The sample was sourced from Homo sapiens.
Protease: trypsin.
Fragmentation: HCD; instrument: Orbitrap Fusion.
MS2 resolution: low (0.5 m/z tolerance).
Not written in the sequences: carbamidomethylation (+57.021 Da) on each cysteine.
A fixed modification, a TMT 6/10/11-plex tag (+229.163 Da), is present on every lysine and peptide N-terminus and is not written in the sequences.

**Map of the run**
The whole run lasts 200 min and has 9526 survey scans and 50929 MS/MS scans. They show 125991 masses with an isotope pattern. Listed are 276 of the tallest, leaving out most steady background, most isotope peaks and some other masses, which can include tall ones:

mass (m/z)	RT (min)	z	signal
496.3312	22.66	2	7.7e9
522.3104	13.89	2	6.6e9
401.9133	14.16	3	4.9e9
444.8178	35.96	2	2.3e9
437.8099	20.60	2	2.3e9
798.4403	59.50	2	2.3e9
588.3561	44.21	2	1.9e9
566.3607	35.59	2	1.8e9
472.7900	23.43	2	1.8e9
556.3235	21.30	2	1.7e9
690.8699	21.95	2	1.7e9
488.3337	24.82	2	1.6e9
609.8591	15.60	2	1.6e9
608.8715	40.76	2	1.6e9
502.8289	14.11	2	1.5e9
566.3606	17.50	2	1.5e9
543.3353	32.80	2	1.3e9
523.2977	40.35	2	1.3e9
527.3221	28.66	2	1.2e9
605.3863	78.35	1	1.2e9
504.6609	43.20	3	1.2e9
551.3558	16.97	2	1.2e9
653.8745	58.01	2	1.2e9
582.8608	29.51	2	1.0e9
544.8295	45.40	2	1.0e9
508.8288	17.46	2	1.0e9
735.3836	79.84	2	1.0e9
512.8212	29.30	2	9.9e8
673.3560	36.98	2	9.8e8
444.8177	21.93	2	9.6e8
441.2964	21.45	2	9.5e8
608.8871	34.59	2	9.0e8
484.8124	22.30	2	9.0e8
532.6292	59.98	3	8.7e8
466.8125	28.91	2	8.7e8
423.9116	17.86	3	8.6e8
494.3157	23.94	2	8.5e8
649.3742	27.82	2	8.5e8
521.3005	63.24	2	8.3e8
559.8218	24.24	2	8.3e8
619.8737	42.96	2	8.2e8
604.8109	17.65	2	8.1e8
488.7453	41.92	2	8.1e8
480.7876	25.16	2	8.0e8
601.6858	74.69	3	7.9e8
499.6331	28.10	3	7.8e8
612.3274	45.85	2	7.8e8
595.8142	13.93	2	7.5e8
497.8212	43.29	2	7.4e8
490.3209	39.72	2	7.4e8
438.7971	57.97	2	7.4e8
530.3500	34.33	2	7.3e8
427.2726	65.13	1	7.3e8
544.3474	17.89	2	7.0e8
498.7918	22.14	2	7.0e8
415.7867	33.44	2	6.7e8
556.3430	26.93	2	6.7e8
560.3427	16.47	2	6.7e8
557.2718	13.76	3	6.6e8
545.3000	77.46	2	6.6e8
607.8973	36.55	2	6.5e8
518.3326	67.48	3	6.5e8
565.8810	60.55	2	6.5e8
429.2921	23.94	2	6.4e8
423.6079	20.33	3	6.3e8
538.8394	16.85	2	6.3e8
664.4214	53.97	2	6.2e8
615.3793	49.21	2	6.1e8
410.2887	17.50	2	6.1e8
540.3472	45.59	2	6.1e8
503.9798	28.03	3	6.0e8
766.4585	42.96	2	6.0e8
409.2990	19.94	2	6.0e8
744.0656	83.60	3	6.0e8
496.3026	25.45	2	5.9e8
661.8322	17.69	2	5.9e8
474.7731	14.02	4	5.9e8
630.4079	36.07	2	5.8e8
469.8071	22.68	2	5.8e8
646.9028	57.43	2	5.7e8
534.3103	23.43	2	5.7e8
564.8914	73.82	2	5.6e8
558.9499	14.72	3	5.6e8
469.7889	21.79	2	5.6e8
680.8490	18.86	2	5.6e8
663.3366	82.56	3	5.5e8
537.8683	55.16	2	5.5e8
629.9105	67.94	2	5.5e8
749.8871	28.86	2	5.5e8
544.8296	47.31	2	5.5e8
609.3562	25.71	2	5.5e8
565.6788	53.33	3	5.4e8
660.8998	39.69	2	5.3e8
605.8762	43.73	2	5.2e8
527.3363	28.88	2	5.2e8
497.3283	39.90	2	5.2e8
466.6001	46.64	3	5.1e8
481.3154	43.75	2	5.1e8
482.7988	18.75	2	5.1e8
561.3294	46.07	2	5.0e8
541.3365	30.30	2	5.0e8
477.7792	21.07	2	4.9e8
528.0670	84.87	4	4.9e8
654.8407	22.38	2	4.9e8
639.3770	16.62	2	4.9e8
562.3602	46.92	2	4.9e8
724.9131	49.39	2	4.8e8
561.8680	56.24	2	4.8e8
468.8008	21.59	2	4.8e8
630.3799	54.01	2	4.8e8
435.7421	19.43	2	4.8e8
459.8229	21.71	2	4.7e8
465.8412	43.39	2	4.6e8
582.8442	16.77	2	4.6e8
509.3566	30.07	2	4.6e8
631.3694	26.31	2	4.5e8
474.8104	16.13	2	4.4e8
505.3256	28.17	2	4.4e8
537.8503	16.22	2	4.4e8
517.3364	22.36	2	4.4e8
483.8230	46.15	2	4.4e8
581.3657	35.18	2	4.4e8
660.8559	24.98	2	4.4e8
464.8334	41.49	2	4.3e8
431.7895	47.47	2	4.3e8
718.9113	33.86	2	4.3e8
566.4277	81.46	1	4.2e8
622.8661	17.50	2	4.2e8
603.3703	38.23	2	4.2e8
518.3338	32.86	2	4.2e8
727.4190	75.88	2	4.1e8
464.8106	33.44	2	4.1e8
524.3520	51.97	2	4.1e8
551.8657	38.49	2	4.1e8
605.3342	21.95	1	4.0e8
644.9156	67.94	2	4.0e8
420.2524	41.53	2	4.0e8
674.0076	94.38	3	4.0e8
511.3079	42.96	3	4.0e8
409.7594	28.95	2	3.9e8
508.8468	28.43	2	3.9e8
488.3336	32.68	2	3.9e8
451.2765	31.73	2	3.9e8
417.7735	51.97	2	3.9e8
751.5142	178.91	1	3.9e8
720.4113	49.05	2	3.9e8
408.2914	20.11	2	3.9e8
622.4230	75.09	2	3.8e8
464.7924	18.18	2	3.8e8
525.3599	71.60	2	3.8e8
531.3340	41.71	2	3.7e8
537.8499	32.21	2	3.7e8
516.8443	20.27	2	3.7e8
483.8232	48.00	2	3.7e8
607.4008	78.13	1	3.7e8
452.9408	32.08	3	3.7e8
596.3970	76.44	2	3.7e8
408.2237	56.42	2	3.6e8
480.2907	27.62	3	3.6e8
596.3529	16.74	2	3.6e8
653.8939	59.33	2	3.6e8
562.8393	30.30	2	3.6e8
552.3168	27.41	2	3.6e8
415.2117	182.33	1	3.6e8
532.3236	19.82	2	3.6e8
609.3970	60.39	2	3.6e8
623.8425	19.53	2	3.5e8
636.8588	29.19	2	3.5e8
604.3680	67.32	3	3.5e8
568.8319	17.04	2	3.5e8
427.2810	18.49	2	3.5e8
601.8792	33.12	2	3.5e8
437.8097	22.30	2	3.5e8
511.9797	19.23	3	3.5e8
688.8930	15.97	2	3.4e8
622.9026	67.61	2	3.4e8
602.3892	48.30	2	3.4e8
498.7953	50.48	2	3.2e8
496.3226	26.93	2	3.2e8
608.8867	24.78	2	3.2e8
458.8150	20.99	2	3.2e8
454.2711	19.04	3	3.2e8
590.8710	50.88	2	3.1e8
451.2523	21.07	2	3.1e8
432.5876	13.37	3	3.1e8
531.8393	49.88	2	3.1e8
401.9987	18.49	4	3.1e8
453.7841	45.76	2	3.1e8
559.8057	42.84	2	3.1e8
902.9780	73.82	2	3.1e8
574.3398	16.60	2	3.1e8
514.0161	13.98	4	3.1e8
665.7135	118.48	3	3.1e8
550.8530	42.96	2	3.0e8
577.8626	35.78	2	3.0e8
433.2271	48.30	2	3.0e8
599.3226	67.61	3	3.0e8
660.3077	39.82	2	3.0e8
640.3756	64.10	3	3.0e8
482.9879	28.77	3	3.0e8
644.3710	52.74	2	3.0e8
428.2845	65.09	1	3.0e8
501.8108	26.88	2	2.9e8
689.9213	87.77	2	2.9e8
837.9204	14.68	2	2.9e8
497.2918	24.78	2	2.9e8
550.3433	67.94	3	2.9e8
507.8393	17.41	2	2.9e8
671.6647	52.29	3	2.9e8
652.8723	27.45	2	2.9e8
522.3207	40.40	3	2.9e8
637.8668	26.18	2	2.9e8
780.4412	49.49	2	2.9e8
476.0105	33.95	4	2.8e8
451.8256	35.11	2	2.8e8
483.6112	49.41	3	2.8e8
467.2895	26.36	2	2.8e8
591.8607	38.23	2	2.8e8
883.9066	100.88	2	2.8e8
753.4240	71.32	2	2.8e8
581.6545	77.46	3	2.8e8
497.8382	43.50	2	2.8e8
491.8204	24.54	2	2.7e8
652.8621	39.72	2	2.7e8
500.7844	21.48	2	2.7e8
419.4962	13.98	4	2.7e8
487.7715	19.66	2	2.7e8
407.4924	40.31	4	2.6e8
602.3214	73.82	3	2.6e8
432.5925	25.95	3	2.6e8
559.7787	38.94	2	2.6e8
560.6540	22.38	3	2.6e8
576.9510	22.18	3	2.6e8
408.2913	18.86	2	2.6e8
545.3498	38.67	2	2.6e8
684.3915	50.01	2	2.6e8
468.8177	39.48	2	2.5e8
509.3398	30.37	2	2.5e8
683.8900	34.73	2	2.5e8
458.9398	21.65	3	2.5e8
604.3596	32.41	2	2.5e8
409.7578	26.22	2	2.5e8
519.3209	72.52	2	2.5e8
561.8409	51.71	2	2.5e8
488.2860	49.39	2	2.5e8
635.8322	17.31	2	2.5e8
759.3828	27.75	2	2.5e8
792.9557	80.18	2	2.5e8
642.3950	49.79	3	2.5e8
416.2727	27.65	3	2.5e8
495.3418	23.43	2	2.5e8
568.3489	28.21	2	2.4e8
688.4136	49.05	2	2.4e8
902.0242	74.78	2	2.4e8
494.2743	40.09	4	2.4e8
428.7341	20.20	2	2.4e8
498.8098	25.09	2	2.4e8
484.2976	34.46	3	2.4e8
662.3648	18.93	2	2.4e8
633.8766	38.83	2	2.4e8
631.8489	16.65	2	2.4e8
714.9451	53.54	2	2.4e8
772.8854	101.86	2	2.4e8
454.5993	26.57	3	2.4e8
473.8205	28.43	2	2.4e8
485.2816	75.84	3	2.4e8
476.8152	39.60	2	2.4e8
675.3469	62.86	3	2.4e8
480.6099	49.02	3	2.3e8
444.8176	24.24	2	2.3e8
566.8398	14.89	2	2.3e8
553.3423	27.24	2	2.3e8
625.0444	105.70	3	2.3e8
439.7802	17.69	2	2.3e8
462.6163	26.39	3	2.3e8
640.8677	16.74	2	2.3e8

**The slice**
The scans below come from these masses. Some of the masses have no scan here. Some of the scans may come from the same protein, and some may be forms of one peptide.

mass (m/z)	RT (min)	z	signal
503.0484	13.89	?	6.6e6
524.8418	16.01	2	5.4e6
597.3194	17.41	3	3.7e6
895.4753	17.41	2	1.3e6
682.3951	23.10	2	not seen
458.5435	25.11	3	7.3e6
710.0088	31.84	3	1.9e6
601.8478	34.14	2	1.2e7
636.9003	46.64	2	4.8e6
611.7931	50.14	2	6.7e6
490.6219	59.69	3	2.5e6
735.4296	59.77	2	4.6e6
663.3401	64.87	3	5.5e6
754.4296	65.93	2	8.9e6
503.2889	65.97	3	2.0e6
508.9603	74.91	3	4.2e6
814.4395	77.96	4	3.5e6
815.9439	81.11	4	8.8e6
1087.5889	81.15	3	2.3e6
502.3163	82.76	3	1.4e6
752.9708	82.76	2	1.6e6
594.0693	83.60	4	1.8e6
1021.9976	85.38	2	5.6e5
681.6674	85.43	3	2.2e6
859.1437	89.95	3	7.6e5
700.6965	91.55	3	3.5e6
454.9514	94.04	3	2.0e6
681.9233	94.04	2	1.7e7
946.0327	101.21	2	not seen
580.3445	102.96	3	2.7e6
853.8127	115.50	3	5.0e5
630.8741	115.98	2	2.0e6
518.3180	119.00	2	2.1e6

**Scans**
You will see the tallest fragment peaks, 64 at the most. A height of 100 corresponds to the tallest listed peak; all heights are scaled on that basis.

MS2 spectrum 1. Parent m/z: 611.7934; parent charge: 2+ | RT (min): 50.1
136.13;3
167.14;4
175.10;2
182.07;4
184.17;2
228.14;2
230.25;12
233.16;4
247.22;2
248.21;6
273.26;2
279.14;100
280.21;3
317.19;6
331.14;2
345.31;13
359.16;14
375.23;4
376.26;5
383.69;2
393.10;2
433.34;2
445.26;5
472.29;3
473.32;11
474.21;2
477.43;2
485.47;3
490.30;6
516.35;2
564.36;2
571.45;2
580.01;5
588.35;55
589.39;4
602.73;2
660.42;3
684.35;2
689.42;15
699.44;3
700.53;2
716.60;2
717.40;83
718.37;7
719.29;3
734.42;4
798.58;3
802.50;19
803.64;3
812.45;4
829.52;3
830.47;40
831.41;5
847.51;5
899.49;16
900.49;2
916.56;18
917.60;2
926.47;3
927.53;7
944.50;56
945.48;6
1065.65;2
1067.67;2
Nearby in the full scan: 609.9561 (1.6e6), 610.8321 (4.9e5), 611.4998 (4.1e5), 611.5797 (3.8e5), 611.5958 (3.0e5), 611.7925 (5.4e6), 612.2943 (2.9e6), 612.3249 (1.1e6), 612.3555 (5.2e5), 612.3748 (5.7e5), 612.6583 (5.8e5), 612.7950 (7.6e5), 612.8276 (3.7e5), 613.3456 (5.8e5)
Match: DQDELNPY [very strong]
What each peak is: imm(Y) 136.13, y1 182.07, y2 279.14, a1 317.19, b1 345.31, y3-H2O 375.23, y3-NH3 376.26, y3 393.10, a2 445.26, b2 473.32, b2 M+1 474.21, b3-NH3 571.45, b3 588.35, b3 M+1 589.39, a4 689.42, b4-H2O 699.44, b4 717.40, b4 M+1 718.37, a5 802.50, b5-H2O 812.45, b5 830.47, b5 M+1 831.41, a6 916.56, b6-H2O 926.47, b6-NH3 927.53, b6 944.50, b6 M+1 945.48

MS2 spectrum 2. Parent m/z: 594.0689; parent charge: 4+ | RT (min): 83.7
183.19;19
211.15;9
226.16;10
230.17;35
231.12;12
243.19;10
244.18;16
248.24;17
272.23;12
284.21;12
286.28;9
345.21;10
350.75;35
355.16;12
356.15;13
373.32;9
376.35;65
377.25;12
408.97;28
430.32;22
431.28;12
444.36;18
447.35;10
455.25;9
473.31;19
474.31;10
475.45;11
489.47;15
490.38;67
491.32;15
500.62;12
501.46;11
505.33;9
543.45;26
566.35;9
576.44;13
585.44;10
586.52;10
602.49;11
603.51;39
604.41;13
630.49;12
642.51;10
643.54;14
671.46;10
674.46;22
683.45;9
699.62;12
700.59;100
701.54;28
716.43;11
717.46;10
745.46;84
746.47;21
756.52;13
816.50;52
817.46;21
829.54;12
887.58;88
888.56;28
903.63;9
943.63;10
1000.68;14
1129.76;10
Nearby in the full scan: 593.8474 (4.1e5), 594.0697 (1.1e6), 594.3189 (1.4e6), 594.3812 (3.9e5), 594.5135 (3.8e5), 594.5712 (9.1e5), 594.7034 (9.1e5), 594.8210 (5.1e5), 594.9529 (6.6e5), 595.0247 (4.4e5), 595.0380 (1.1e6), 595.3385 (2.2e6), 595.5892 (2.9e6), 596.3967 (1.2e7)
Match: EAISDAALEATENEPLNK [very strong]
What each peak is: y4++ 350.75, y1 376.35, y1 M+1 377.25, b2 430.32, y2 490.38, y2 M+1 491.32, b3 543.45, y3-H2O 585.44, a4 602.49, y3 603.51, y3 M+1 604.41, b4 630.49, b11-H2O++ 642.51, y4 700.59, y4 M+1 701.54, b5 745.46, b5 M+1 746.47, b6 816.50, b6 M+1 817.46, y5 829.54, b7 887.58, b7 M+1 888.56, y6 943.63, b8 1000.68, b9 1129.76

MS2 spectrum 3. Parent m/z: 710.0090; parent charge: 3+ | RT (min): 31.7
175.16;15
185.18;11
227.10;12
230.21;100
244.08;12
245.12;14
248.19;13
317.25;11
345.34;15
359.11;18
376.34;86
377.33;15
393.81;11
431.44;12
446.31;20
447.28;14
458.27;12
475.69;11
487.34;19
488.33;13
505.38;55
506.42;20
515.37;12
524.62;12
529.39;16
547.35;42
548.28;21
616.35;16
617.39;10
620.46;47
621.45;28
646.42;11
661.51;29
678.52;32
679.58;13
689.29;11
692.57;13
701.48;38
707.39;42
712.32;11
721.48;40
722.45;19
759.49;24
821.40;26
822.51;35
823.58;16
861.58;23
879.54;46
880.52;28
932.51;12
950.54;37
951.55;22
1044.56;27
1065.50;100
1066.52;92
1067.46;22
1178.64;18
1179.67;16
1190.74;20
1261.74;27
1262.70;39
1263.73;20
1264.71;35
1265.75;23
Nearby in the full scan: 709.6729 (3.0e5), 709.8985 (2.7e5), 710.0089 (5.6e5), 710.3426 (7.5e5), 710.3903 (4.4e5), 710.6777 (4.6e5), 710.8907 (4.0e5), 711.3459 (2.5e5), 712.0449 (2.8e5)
Match: SETCNEDLAGTTDEK [very strong]
What each peak is: b1 317.25, y1 376.34, y1 M+1 377.33, b2 446.31, y7++ or b6++ 475.69, y2-H2O 487.34, y2 505.38, y2 M+1 506.42, b3-H2O 529.39, b3 547.35, b9-H2O++ 616.35, y3 620.46, b4-H2O 689.29, b4 707.39, y4 721.48, y4 M+1 722.45, b5 821.40, y5 822.51, y5 M+1 823.58, y6 879.54, y6 M+1 880.52, b6-H2O or y7-H2O 932.51, y7 950.54, y7 M+1 951.55, b7 1065.50, y9 or b8 1178.64

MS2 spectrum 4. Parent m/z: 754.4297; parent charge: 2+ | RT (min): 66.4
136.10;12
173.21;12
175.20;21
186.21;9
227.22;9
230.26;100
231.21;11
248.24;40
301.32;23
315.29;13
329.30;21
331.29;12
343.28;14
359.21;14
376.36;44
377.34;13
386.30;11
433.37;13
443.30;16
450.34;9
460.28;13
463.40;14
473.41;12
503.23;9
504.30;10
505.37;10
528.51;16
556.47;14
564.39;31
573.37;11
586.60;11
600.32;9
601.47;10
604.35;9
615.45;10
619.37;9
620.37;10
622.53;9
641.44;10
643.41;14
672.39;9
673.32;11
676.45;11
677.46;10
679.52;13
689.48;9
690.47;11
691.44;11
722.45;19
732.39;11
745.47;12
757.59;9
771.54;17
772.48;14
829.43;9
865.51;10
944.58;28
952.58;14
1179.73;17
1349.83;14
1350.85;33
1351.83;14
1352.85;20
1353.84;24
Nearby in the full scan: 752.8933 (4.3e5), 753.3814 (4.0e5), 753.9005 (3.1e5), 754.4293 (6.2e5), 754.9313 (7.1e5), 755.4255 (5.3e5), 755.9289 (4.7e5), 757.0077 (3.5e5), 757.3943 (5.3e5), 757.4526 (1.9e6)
Match: VGGLSWDTSK [very strong]
What each peak is: a1 301.32, b1 329.30, y1 376.36, y1 M+1 377.34, b2 386.30, y5++ 433.37, b3 443.30, y2 463.40, a4 528.51, b4 556.47, y3 564.39, a5 615.45, b5 643.41, y4 679.52, precursor-H2O++ 745.47, b6 829.43, y5 865.51, b7 944.58, y6 952.58, y9 1179.73

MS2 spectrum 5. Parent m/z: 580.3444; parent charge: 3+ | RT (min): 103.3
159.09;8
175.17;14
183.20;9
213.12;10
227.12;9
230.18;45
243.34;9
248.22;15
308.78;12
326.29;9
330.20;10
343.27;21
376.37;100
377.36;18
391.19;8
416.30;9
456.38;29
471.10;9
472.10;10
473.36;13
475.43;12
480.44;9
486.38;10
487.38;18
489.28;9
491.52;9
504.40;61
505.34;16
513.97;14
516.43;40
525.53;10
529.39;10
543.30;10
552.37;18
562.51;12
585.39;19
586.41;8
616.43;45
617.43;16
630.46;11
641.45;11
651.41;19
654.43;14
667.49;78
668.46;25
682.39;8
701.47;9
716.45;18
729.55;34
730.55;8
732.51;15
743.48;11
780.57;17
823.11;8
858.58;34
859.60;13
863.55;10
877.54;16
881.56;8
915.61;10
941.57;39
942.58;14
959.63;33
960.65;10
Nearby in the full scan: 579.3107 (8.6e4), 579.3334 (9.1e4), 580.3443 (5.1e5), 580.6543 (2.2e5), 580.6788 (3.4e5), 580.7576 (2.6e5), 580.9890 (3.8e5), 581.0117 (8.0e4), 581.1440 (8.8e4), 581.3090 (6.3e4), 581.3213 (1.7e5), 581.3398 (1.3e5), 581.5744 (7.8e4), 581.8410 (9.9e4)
Match: LLCLETIYQK [very strong]
What each peak is: b1 343.27, y1 376.37, y1 M+1 377.36, b2 456.38, b6++ 480.44, y2-H2O 486.38, y2-NH3 487.38, y2 504.40, y2 M+1 505.34, y7++ 562.51, b3 616.43, b3 M+1 617.43, y3 667.49, y3 M+1 668.46, b9++ 682.39, b4 729.55, b4 M+1 730.55, y4 780.57, b5 858.58, b5 M+1 859.60, y5 881.56, b6-H2O 941.57, b6-H2O M+1 942.58, b6 959.63, b6 M+1 960.65

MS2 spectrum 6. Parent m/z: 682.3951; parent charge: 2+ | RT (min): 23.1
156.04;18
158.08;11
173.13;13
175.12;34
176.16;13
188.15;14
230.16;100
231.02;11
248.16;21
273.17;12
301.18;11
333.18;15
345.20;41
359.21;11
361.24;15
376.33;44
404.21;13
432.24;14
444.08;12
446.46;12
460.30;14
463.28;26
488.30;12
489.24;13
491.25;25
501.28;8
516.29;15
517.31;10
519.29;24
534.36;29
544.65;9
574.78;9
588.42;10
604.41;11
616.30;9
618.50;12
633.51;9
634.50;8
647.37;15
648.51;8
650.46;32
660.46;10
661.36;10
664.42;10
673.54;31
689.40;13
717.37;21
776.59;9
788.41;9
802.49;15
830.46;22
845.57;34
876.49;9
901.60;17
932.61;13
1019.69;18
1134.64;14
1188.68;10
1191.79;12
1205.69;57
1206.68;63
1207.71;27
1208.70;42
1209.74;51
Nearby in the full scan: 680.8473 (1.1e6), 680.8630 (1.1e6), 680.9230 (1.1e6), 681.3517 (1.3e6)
Match: DSSPTLASK [very strong]
What each peak is: b1 345.20, y1 376.33, a2 404.21, b2 432.24, y2 463.28, a3 491.25, b3-H2O 501.28, b3 519.29, y3 534.36, b4 616.30, y4 647.37, y4 M+1 648.51, precursor-H2O++ 673.54, a5 689.40, b5 717.37, a6 802.49, b6 830.46, y6 845.57, b7 901.60, y7 932.61, y8 1019.69

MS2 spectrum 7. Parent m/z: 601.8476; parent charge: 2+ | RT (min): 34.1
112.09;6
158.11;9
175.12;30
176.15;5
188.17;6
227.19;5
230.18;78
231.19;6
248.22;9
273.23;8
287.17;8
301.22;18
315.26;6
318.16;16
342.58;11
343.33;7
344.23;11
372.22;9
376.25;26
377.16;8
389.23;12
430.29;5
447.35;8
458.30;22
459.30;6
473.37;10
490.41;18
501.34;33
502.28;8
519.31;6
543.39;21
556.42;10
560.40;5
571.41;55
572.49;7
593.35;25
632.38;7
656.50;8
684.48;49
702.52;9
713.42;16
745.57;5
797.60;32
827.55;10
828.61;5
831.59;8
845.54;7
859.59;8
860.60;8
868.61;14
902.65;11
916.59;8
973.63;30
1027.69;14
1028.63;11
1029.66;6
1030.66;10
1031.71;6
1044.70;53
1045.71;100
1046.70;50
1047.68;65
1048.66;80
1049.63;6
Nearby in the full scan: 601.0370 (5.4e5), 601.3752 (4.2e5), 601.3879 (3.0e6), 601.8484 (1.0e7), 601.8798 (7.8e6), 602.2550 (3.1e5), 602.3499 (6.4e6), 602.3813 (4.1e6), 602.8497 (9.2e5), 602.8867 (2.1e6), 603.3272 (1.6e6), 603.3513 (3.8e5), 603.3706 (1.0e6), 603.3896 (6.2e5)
Match: GGNIILACR [very strong]
What each peak is: y1-NH3 158.11, y1 175.12, b1 287.17, y2-NH3 318.16, b2 344.23, y3-NH3 389.23, b3 458.30, b3 M+1 459.30, y4 519.31, a4 543.39, b4 571.41, b4 M+1 572.49, y5 632.38, a5 656.50, b5 684.48, y6 745.57, b6 797.60, y7 859.59, b7 868.61, y8 916.59, b8 1028.63, b8 M+1 1029.66

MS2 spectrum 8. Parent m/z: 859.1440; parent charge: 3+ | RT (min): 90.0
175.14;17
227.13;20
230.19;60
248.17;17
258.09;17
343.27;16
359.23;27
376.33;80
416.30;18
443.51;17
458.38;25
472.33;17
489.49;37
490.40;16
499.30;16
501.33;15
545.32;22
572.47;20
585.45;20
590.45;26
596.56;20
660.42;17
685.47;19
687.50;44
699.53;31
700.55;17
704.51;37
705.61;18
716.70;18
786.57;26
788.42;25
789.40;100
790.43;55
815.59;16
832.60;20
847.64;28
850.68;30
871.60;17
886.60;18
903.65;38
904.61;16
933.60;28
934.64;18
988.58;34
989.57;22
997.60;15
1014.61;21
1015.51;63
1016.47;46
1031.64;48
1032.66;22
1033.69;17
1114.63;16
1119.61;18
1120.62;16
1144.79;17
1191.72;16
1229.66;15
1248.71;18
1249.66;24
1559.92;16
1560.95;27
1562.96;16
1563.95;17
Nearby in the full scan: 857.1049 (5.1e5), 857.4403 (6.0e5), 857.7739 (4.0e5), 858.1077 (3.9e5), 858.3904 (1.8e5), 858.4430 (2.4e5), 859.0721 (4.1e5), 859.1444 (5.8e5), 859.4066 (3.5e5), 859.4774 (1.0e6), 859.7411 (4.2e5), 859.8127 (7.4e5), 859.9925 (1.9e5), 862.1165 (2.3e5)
Match: LELNSM[Oxidation]QEQLIQAQNTLK [very strong]
What each peak is: b1 343.27, y1 376.33, b2 472.33, y2 489.49, y2 M+1 490.40, y3-H2O 572.47, b3 585.45, y3 590.45, y4-NH3 687.50, b4 699.53, b4 M+1 700.55, y4 704.51, y4 M+1 705.61, b10++ 716.70, b5 786.57, y5-NH3 815.59, y5 832.60, y6-NH3 or y13-H2O++ 886.60, y6 903.65, y6 M+1 904.61, b6 933.60, b6 M+1 934.64, y7-NH3 1014.61, y7 1031.64, y7 M+1 1032.66, y8 1144.79

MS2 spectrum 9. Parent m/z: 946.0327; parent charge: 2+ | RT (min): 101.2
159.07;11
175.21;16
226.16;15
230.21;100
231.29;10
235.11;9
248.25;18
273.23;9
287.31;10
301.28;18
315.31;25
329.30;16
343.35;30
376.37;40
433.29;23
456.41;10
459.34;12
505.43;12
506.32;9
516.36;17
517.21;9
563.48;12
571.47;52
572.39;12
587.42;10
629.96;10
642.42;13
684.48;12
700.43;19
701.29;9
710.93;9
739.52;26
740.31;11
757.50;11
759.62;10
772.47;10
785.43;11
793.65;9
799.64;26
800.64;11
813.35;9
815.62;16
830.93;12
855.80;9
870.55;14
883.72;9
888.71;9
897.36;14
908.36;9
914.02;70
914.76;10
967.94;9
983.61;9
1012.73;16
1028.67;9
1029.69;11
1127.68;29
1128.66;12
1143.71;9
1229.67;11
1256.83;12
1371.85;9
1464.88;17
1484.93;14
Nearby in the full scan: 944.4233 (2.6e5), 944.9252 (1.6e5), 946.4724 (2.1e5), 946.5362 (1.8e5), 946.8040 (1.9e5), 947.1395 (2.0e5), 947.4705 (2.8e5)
Match: ILDIDNVDLAM[Oxidation]GK [very strong]
What each peak is: a1 315.31, b1 343.35, y1 376.37, y2 433.29, b2 456.41, b3 571.47, b3 M+1 572.39, b4 684.48, b5 799.64, b5 M+1 800.64, b7 1012.73, b8 1127.68, b8 M+1 1128.66

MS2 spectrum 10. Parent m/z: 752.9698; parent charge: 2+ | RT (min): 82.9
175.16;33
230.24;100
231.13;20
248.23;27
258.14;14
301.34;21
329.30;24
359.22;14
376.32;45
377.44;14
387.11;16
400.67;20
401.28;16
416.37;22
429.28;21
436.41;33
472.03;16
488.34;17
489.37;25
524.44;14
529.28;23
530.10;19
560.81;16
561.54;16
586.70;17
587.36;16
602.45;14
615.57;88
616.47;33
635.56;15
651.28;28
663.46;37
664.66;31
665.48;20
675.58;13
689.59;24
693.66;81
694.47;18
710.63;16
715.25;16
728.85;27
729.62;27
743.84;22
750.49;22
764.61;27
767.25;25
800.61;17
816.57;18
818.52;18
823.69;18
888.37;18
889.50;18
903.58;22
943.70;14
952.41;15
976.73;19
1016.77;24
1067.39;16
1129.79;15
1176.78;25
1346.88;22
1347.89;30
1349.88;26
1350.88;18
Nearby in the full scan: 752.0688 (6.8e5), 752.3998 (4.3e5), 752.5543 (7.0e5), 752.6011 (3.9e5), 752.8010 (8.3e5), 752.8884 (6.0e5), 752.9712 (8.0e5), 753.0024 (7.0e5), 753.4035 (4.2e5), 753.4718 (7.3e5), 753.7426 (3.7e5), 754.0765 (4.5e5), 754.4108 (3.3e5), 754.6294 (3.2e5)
Match: VSLSAESLLK [very strong]
What each peak is: a1 301.34, b1 329.30, y1 376.32, y1 M+1 377.44, b2 416.37, y6-H2O++ 436.41, y2 489.37, b3 529.28, y3 602.45, y4 689.59, y5-H2O 800.61, b6 816.57, y5 818.52, b7 903.58, y7 976.73, b8 1016.77, b9 1129.79, y9 1176.78

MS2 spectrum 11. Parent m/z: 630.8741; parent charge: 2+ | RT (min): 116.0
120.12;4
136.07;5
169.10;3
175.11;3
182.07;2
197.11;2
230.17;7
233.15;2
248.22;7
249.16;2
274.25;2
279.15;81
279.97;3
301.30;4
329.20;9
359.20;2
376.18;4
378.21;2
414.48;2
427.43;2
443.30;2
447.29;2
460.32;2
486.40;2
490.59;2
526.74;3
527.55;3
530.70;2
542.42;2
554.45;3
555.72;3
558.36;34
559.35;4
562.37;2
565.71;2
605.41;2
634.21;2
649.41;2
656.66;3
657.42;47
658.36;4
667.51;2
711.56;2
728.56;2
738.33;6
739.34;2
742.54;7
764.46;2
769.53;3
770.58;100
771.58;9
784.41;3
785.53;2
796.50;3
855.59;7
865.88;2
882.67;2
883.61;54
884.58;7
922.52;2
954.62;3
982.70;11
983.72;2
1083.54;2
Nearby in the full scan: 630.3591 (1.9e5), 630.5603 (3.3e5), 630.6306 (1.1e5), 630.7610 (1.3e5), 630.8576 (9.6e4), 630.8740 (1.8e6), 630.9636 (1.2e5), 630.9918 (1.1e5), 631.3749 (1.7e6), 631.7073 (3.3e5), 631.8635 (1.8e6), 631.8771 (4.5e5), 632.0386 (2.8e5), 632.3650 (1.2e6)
Match: VNDVLIVPY [very strong]
What each peak is: imm(Y) 136.07, y2 279.15, a1 301.30, b1 329.20, y3 378.21, b2 443.30, b3 558.36, b3 M+1 559.35, b4 657.42, b4 M+1 658.36, a5 742.54, b5 770.58, b5 M+1 771.58, a6 855.59, b6 883.61, b6 M+1 884.58, a7 954.62, b7 982.70, b7 M+1 983.72

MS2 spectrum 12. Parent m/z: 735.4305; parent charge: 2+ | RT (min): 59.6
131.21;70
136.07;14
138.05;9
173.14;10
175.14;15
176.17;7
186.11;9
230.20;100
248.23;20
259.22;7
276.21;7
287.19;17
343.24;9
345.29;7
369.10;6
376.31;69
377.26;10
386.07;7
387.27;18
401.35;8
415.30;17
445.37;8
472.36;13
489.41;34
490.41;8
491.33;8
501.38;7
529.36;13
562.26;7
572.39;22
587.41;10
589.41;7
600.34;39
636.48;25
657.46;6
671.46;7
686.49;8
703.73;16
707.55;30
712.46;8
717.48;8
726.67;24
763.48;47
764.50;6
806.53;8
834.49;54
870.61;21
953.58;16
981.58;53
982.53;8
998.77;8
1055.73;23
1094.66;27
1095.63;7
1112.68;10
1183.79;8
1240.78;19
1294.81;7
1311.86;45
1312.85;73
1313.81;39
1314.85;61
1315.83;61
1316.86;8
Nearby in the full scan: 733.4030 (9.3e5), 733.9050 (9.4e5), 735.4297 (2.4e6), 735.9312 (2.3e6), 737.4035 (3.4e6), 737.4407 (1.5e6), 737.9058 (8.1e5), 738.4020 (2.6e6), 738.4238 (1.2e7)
Match: GQGGAYAFLK [very strong]
What each peak is: imm(Y) 136.07, a1 259.22, b1 287.19, y1 376.31, y1 M+1 377.26, a2 387.27, b2 415.30, b3 472.36, y2 489.41, y2 M+1 490.41, a4 501.38, b4 529.36, a5 572.39, b5 600.34, y3 636.48, y4 707.55, precursor-H2O++ 726.67, b6 763.48, b6 M+1 764.50, a7 806.53, b7 834.49, y5 870.61, a8 953.58, b8 981.58, b8 M+1 982.53, y7 998.77, y8 1055.73, b9 1094.66, b9 M+1 1095.63, y9 1183.79

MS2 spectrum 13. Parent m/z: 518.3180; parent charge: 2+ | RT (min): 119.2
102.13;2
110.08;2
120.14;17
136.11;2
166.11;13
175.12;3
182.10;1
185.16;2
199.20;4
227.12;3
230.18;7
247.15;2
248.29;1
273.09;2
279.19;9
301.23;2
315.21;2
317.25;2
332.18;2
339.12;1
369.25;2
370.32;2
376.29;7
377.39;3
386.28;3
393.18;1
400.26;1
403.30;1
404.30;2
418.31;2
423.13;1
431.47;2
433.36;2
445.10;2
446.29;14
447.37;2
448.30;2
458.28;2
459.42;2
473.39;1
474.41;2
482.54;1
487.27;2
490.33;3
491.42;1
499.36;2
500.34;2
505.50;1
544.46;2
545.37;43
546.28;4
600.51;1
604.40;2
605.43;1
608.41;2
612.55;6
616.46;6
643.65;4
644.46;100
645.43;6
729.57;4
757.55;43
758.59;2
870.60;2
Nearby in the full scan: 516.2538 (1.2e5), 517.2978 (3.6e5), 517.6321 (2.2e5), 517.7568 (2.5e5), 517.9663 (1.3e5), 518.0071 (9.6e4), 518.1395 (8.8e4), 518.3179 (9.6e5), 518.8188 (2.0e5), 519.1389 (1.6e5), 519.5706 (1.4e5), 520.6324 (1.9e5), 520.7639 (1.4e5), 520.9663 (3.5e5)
Match: SEVVILF [strong]
What each peak is: imm(F) 120.14, y1 166.11, y2 279.19, b1 317.25, b2 446.29, b2 M+1 447.37, b3 545.37, b3 M+1 546.28, a4 616.46, b4 644.46, b4 M+1 645.43, a5 729.57, b5 757.55, b5 M+1 758.59

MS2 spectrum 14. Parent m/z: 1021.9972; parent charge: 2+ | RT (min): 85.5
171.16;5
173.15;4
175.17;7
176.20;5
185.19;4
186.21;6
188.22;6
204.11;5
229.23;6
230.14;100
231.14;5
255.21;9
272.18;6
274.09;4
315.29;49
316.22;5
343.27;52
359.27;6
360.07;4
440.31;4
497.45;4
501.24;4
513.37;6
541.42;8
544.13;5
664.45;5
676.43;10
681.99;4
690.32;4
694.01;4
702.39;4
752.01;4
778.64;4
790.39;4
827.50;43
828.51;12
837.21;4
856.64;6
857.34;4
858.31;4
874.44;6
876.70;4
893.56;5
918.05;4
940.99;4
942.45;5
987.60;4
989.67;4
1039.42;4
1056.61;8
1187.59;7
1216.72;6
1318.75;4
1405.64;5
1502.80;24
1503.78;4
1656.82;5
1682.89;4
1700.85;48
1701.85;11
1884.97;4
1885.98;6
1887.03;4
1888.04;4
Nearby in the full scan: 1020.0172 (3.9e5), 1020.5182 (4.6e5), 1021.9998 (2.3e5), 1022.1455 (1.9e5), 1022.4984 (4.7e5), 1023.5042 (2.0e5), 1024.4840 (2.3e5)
Match: LPTPSMMNDYYAASPR [very strong]
What each peak is: y1 175.17, y2-NH3 255.21, y2 272.18, a1 315.29, b1 343.27, y3 359.27, b2 440.31, y5 501.24, a3 513.37, b3 541.42, y6 664.45, y13++ 752.01, y7 827.50, b6 856.64, y8 942.45, b7 987.60, y9-NH3 1039.42, y9 1056.61, y10 1187.59, b9 1216.72, y11 1318.75, y12 1405.64, y13 1502.80, y13 M+1 1503.78, a13 1656.82, y15-H2O 1682.89, y15 1700.85, y15 M+1 1701.85

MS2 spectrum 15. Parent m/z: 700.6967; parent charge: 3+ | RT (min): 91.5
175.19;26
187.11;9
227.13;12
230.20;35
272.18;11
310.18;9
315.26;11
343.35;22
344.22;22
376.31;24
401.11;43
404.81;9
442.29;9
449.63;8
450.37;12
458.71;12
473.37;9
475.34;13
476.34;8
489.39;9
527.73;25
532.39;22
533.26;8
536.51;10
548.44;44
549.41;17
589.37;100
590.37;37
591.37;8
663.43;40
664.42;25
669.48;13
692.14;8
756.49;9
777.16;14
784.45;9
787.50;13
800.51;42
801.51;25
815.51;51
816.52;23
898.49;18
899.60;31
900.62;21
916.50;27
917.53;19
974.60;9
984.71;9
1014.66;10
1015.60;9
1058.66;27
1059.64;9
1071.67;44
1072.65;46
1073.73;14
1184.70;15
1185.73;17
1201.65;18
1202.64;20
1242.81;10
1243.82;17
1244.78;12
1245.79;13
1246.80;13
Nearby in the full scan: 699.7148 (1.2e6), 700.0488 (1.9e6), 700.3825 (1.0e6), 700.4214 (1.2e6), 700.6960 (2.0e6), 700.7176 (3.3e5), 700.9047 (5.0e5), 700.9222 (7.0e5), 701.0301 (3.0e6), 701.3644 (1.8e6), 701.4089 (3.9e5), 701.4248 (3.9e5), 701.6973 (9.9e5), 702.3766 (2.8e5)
Match: NMGGPETLGDVHDFLLR [very strong]
What each peak is: y1 175.19, b1 344.22, y6++ or y3 401.11, y7++ 450.37, b2 475.34, b3 532.39, b3 M+1 533.26, y9++ 536.51, y4 548.44, y4 M+1 549.41, b4 589.37, b4 M+1 590.37, y5 663.43, y13++ 756.49, b13++ 777.16, a6 787.50, y6 800.51, y6 M+1 801.51, b6 815.51, b6 M+1 816.52, y7 899.60, y7 M+1 900.62, b7 916.50, b7 M+1 917.53, y8 1014.66, y9 1071.67, y10 1184.70, b10 1201.65

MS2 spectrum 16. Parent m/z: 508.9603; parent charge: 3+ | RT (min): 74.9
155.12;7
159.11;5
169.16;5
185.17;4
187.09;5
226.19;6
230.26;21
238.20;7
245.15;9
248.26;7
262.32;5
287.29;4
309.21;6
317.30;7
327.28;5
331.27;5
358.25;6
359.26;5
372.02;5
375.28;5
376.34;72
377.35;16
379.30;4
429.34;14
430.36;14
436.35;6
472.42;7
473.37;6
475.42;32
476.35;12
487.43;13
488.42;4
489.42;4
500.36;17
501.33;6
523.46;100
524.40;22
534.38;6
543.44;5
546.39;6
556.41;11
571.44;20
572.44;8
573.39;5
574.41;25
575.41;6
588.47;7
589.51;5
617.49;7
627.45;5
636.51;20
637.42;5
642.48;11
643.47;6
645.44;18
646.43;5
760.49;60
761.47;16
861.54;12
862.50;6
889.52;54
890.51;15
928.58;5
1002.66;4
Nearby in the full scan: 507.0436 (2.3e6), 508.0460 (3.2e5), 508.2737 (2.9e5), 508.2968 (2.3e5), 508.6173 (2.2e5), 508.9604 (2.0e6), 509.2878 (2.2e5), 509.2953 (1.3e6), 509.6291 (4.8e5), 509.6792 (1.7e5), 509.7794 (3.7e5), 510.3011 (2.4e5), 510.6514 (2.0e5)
Match: SLGSADELFK [very strong]
What each peak is: b1 317.30, y1 376.34, y1 M+1 377.35, b2 430.36, b3 487.43, b3 M+1 488.42, y2 523.46, y2 M+1 524.40, a4 546.39, b4-H2O 556.41, b4 574.41, b5-H2O 627.45, y3 636.51, y3 M+1 637.42, b5 645.44, b5 M+1 646.43, b6 760.49, b6 M+1 761.47, a7 861.54, b7 889.52, b7 M+1 890.51, b8 1002.66

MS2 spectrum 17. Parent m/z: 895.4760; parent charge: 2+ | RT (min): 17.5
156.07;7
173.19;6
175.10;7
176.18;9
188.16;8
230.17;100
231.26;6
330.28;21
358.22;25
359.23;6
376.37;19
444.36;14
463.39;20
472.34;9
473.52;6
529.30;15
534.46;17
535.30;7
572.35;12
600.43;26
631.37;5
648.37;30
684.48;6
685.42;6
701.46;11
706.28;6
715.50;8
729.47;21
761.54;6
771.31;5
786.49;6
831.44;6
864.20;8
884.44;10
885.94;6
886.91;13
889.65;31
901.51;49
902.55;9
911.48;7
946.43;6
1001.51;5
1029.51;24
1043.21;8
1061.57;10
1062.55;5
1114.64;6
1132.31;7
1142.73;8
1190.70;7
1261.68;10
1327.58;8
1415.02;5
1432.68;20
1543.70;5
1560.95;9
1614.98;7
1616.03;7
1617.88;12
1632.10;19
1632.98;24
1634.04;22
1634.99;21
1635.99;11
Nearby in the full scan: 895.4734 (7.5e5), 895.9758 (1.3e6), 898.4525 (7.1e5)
Match: QNGAEGDQINASK [very strong]
What each peak is: a1 330.28, b1 358.22, y1 376.37, a2 444.36, y2 463.39, b2 472.34, b3 529.30, y3 534.46, y3 M+1 535.30, a4 572.35, b4 600.43, y4 648.37, a5 701.46, b5 729.47, y5 761.54, b6 786.49, b7-NH3 884.44, y6 889.65, b7 901.51, b7 M+1 902.55, a8 1001.51, b8 1029.51, y8 1061.57, y8 M+1 1062.55, a9 1114.64, b9 1142.73, y9 1190.70, y10 1261.68, b11 1327.58, y12 1432.68

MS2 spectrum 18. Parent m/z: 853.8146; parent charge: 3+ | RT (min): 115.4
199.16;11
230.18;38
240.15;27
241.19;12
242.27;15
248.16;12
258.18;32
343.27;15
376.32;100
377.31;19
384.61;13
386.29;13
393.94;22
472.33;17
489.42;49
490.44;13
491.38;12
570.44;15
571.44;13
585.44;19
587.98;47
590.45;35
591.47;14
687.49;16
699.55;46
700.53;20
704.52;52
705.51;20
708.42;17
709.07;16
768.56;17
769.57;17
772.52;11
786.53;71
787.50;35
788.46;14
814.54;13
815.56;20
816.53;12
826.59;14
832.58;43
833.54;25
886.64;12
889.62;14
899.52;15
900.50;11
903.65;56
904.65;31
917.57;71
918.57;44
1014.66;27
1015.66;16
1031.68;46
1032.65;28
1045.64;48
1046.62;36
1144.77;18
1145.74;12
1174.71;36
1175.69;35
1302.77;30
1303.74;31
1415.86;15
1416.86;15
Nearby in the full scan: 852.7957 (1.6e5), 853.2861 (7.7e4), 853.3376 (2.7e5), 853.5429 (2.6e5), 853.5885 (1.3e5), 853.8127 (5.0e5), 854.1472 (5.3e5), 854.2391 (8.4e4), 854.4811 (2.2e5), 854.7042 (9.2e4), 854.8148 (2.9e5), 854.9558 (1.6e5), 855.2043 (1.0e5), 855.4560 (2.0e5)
Relative to scan 8, the neutral mass is about 15.99 Da lighter. The peaks in common include that scan's y1, y2, y3, y4, y5, y6, y7 and y8. Shifted by that mass, divided by the ion's charge: scan 8's b6 to 917.57, b10++ to 708.42.
Match: LELNSMQEQLIQAQNTLK [very strong]
What each peak is: b1 343.27, y1 376.32, y1 M+1 377.31, b5++ 393.94, b2 472.33, y2 489.42, y2 M+1 490.44, b3 585.44, b8++ 587.98, y3 590.45, y3 M+1 591.47, y4-NH3 687.49, b4 or b10-H2O++ 699.55, y4 704.52, y4 M+1 705.51, b10++ 708.42, b5-H2O 768.56, b5-NH3 769.57, b5 786.53, b5 M+1 787.50, y5-H2O 814.54, y5-NH3 815.56, y5-NH3 M+1 816.53, y5 832.58, y5 M+1 833.54, y6-NH3 886.64, a6 889.62, b6-H2O 899.52, y6 903.65, y6 M+1 904.65, b6 917.57, b6 M+1 918.57, y7-NH3 1014.66, y7-NH3 M+1 1015.66, y7 1031.68, y7 M+1 1032.65, b7 1045.64, b7 M+1 1046.62, y8 1144.77, y8 M+1 1145.74, b8 1174.71, b9 1302.77, b9 M+1 1303.74, b10 1415.86, b10 M+1 1416.86

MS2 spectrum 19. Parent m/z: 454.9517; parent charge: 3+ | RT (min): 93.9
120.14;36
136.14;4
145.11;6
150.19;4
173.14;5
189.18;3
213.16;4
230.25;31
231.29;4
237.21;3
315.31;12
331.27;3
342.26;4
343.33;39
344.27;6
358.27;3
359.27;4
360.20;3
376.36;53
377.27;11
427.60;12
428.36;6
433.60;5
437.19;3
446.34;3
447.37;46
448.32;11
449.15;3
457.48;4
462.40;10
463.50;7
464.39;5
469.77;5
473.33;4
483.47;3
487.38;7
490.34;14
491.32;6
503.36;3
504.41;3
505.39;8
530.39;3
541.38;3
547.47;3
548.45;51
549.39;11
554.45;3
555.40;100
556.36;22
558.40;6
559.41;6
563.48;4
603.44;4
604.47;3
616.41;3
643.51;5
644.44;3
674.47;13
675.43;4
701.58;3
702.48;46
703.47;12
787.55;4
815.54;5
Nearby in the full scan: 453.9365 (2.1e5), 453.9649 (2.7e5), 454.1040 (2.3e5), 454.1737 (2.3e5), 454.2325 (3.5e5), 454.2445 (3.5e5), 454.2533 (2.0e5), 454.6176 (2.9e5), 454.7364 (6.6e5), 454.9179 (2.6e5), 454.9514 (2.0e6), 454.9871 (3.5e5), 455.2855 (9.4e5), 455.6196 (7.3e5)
Match: LPDFLTAK [very strong]
What each peak is: imm(F) 120.14, a1 315.31, y4++ 331.27, b1 343.33, y1-NH3 359.27, y1 376.36, y1 M+1 377.27, y2 447.37, y2 M+1 448.32, y6++ 462.40, y3-H2O 530.39, y3 548.45, y3 M+1 549.39, b3 555.40, b3 M+1 556.36, a4 674.47, b4 702.48, b4 M+1 703.47, b5 815.54

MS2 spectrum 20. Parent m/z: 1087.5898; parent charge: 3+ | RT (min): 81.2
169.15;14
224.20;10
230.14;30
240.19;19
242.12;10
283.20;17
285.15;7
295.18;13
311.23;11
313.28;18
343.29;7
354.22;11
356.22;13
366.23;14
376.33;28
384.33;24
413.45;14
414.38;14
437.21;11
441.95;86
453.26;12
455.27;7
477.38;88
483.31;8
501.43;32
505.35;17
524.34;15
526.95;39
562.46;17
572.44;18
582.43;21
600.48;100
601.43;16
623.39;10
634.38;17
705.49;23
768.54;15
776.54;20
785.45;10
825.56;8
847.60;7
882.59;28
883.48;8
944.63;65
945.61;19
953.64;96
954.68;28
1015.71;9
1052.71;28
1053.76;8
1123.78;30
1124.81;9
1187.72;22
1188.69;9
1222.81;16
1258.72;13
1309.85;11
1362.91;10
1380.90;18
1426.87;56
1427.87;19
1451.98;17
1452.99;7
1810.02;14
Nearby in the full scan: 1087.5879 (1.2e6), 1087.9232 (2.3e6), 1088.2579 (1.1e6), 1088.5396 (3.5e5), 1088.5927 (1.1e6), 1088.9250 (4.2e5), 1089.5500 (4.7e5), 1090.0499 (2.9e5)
Match: LASVPAGGAVAVSAAPGSAAPAAGS[Formyl]APAAAEEK [strong]
What each peak is: b1 343.29, y1 376.33, b7++ 413.45, b2 414.38, b8++ 441.95, b9++ 477.38, b3-H2O 483.31, b3 501.43, y2 505.35, b10++ 526.95, b11++ 562.46, a4 572.44, b4-H2O 582.43, b4 600.48, b4 M+1 601.43, y3 634.38, y4 705.49, b6 768.54, y5 776.54, b7 825.56, y6 847.60, b8 or b19++ 882.59, y7 944.63, y7 M+1 945.61, b9 953.64, b9 M+1 954.68, y8 1015.71, b10 1052.71, b10 M+1 1053.76, b11 1123.78, b11 M+1 1124.81, y10 1187.72, y10 M+1 1188.69, b12 1222.81, y11 1258.72, b13 1309.85, b14-H2O 1362.91, b14 1380.90, y13 1426.87, y13 M+1 1427.87, b15 1451.98, b15 M+1 1452.99, y18 1810.02

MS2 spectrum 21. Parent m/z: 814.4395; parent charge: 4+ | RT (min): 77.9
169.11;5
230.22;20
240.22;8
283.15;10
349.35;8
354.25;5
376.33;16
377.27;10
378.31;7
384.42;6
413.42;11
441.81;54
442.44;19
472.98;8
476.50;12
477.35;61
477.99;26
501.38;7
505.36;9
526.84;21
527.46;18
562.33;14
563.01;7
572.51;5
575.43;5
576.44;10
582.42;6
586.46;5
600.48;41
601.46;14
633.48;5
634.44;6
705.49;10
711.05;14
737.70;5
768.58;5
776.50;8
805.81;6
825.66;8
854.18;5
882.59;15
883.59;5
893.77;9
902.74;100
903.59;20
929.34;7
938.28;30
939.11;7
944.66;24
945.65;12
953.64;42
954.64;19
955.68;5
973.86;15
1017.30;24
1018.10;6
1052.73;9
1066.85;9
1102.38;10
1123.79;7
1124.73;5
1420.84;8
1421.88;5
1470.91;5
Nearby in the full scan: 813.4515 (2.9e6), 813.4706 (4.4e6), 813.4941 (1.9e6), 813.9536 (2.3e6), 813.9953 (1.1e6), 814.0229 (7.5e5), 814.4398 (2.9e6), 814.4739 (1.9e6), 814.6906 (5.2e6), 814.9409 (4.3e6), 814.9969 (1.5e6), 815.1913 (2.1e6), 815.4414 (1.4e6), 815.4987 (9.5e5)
Match: not identified

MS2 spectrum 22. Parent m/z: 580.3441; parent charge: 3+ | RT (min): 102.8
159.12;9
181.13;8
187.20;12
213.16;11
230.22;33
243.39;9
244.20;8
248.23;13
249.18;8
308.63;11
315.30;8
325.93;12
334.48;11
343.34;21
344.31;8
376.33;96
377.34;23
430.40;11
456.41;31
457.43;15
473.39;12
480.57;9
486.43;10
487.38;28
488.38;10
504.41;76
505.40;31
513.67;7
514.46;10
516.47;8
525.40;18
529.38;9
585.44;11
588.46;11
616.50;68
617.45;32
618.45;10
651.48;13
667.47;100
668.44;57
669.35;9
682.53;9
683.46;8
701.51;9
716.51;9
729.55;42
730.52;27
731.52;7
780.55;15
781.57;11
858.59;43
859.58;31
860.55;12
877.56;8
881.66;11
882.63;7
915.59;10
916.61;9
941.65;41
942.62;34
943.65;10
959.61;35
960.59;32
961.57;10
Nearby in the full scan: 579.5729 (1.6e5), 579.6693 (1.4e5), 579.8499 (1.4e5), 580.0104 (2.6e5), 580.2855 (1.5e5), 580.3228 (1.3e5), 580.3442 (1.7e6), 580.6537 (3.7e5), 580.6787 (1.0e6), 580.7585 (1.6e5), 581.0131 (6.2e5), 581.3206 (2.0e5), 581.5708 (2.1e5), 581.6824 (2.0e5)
The same precursor as scan 5. Recurring here: scan 5's b6, b6++, b9++, y1, y2, y3, y4 and y5.
Match: LLCLETIYQK [very strong]
What each peak is: a1 315.30, y3++ 334.48, b1 343.34, y1 376.33, y1 M+1 377.34, b2 456.41, b6++ 480.57, y2-H2O 486.43, y2-NH3 487.38, y2-NH3 M+1 488.38, y2 504.41, y2 M+1 505.40, a3 588.46, b3 616.50, b3 M+1 617.45, y3 667.47, y3 M+1 668.44, b9++ 682.53, a4 701.51, b4 729.55, y4 780.55, b5 858.59, b5 M+1 859.58, y5 881.66, y5 M+1 882.63, b6 959.61

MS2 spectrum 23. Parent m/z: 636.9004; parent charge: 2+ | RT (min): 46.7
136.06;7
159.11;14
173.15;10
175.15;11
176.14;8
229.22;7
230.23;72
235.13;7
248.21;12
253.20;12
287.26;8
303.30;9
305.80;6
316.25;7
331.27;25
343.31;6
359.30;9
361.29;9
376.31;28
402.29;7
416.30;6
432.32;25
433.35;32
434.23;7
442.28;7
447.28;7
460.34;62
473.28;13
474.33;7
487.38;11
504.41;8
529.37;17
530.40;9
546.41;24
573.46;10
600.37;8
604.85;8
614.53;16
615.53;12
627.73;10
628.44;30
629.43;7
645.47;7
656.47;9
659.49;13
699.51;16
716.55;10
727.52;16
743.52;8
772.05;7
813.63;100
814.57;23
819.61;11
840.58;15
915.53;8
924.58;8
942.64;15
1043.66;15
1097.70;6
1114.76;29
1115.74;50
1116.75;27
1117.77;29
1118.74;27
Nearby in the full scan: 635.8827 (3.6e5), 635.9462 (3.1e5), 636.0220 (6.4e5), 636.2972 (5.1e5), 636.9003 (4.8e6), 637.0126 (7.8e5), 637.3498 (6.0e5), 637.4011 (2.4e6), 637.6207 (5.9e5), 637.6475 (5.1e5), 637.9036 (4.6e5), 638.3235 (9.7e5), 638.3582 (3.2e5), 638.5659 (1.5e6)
Match: TEPGLLGK [very strong]
What each peak is: a1 303.30, b1 331.27, y1 376.31, y2-NH3 416.30, a2 432.32, y2 433.35, y2 M+1 434.23, b2-H2O 442.28, b2 460.34, a3 or y3-NH3 529.37, y3 546.41, b4 614.53, y4 659.49, y5-NH3 or a5 699.51, y5 716.55, b5 727.52, y6 813.63, y6 M+1 814.57, b6 840.58, y7-H2O 924.58, y7 942.64

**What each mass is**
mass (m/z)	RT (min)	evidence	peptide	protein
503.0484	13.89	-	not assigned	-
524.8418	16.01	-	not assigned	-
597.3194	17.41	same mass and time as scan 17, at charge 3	QNGAEGDQINASK	HNRNPAB
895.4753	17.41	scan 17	QNGAEGDQINASK	HNRNPAB
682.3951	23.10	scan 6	DSSPTLASK	SIPA1L1
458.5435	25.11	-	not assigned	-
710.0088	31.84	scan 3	SETCNEDLAGTTDEK	ELF2
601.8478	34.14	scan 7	GGNIILACR	RDH13
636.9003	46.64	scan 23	TEPGLLGK	GPRIN1
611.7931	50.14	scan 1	DQDELNPY	TIMM44
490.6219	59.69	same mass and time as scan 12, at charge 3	GQGGAYAFLK	RBM15B
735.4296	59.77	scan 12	GQGGAYAFLK	RBM15B
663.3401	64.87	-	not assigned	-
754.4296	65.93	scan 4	VGGLSWDTSK	HNRNPAB
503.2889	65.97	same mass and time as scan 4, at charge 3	VGGLSWDTSK	HNRNPAB
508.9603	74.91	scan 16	SLGSADELFK	EEA1
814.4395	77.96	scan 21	not assigned	-
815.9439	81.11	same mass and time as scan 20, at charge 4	LASVPAGGAVAVSAAPGSAAPAAGS[Formyl]APAAAEEK	RPLP2
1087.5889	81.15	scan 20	LASVPAGGAVAVSAAPGSAAPAAGS[Formyl]APAAAEEK	RPLP2
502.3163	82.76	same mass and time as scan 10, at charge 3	VSLSAESLLK	ELF2
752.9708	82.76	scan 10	VSLSAESLLK	ELF2
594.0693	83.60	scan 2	EAISDAALEATENEPLNK	ZNF638
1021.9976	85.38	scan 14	LPTPSMMNDYYAASPR	ZNF638
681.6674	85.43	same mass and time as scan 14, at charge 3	LPTPSMMNDYYAASPR	ZNF638
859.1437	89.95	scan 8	LELNSM[Oxidation]QEQLIQAQNTLK	EEA1
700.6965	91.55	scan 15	NMGGPETLGDVHDFLLR	FECH
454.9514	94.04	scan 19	LPDFLTAK	API5
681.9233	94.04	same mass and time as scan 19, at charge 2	LPDFLTAK	API5
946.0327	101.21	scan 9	ILDIDNVDLAM[Oxidation]GK	TIMM44
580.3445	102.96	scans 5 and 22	LLCLETIYQK	HDHD5
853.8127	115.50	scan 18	LELNSMQEQLIQAQNTLK	EEA1
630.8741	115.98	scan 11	VNDVLIVPY	ZNF638
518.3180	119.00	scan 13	SEVVILF	FECH (or a close relative)

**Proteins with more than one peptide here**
- Scans 1 and 9: 2 peptides of Mitochondrial import inner membrane translocase subunit TIM44 (TIMM44, O43615). These scans cover residues 369-381 and 428-435 of its 452 residues.
- Scans 2, 11 and 14: 3 peptides of Zinc finger protein 638 (ZNF638, Q14966). These scans cover residues 407-422, 703-711 and 882-899 of its 1978 residues.
- Scans 3 and 10: 2 peptides of ETS-related transcription factor Elf-2 (ELF2, Q15723). These scans cover residues 304-318 and 323-332 of its 593 residues.
- Scans 4 and 17: 2 peptides of Heterogeneous nuclear ribonucleoprotein A/B (HNRNPAB, Q99729). These scans cover residues 51-63 and 73-82 of its 332 residues.
- Scans 8, 16 and 18: 2 peptides of Early endosome antigen 1 (EEA1, Q15075). These scans cover residues 49-58 and 931-948 of its 1411 residues.
- Scans 13 and 15: 2 peptides of Ferrochelatase, mitochondrial (FECH, P22830). These scans cover residues 75-91 and 254-260 of its 423 residues. 1 of the peptides could also come from a close relative.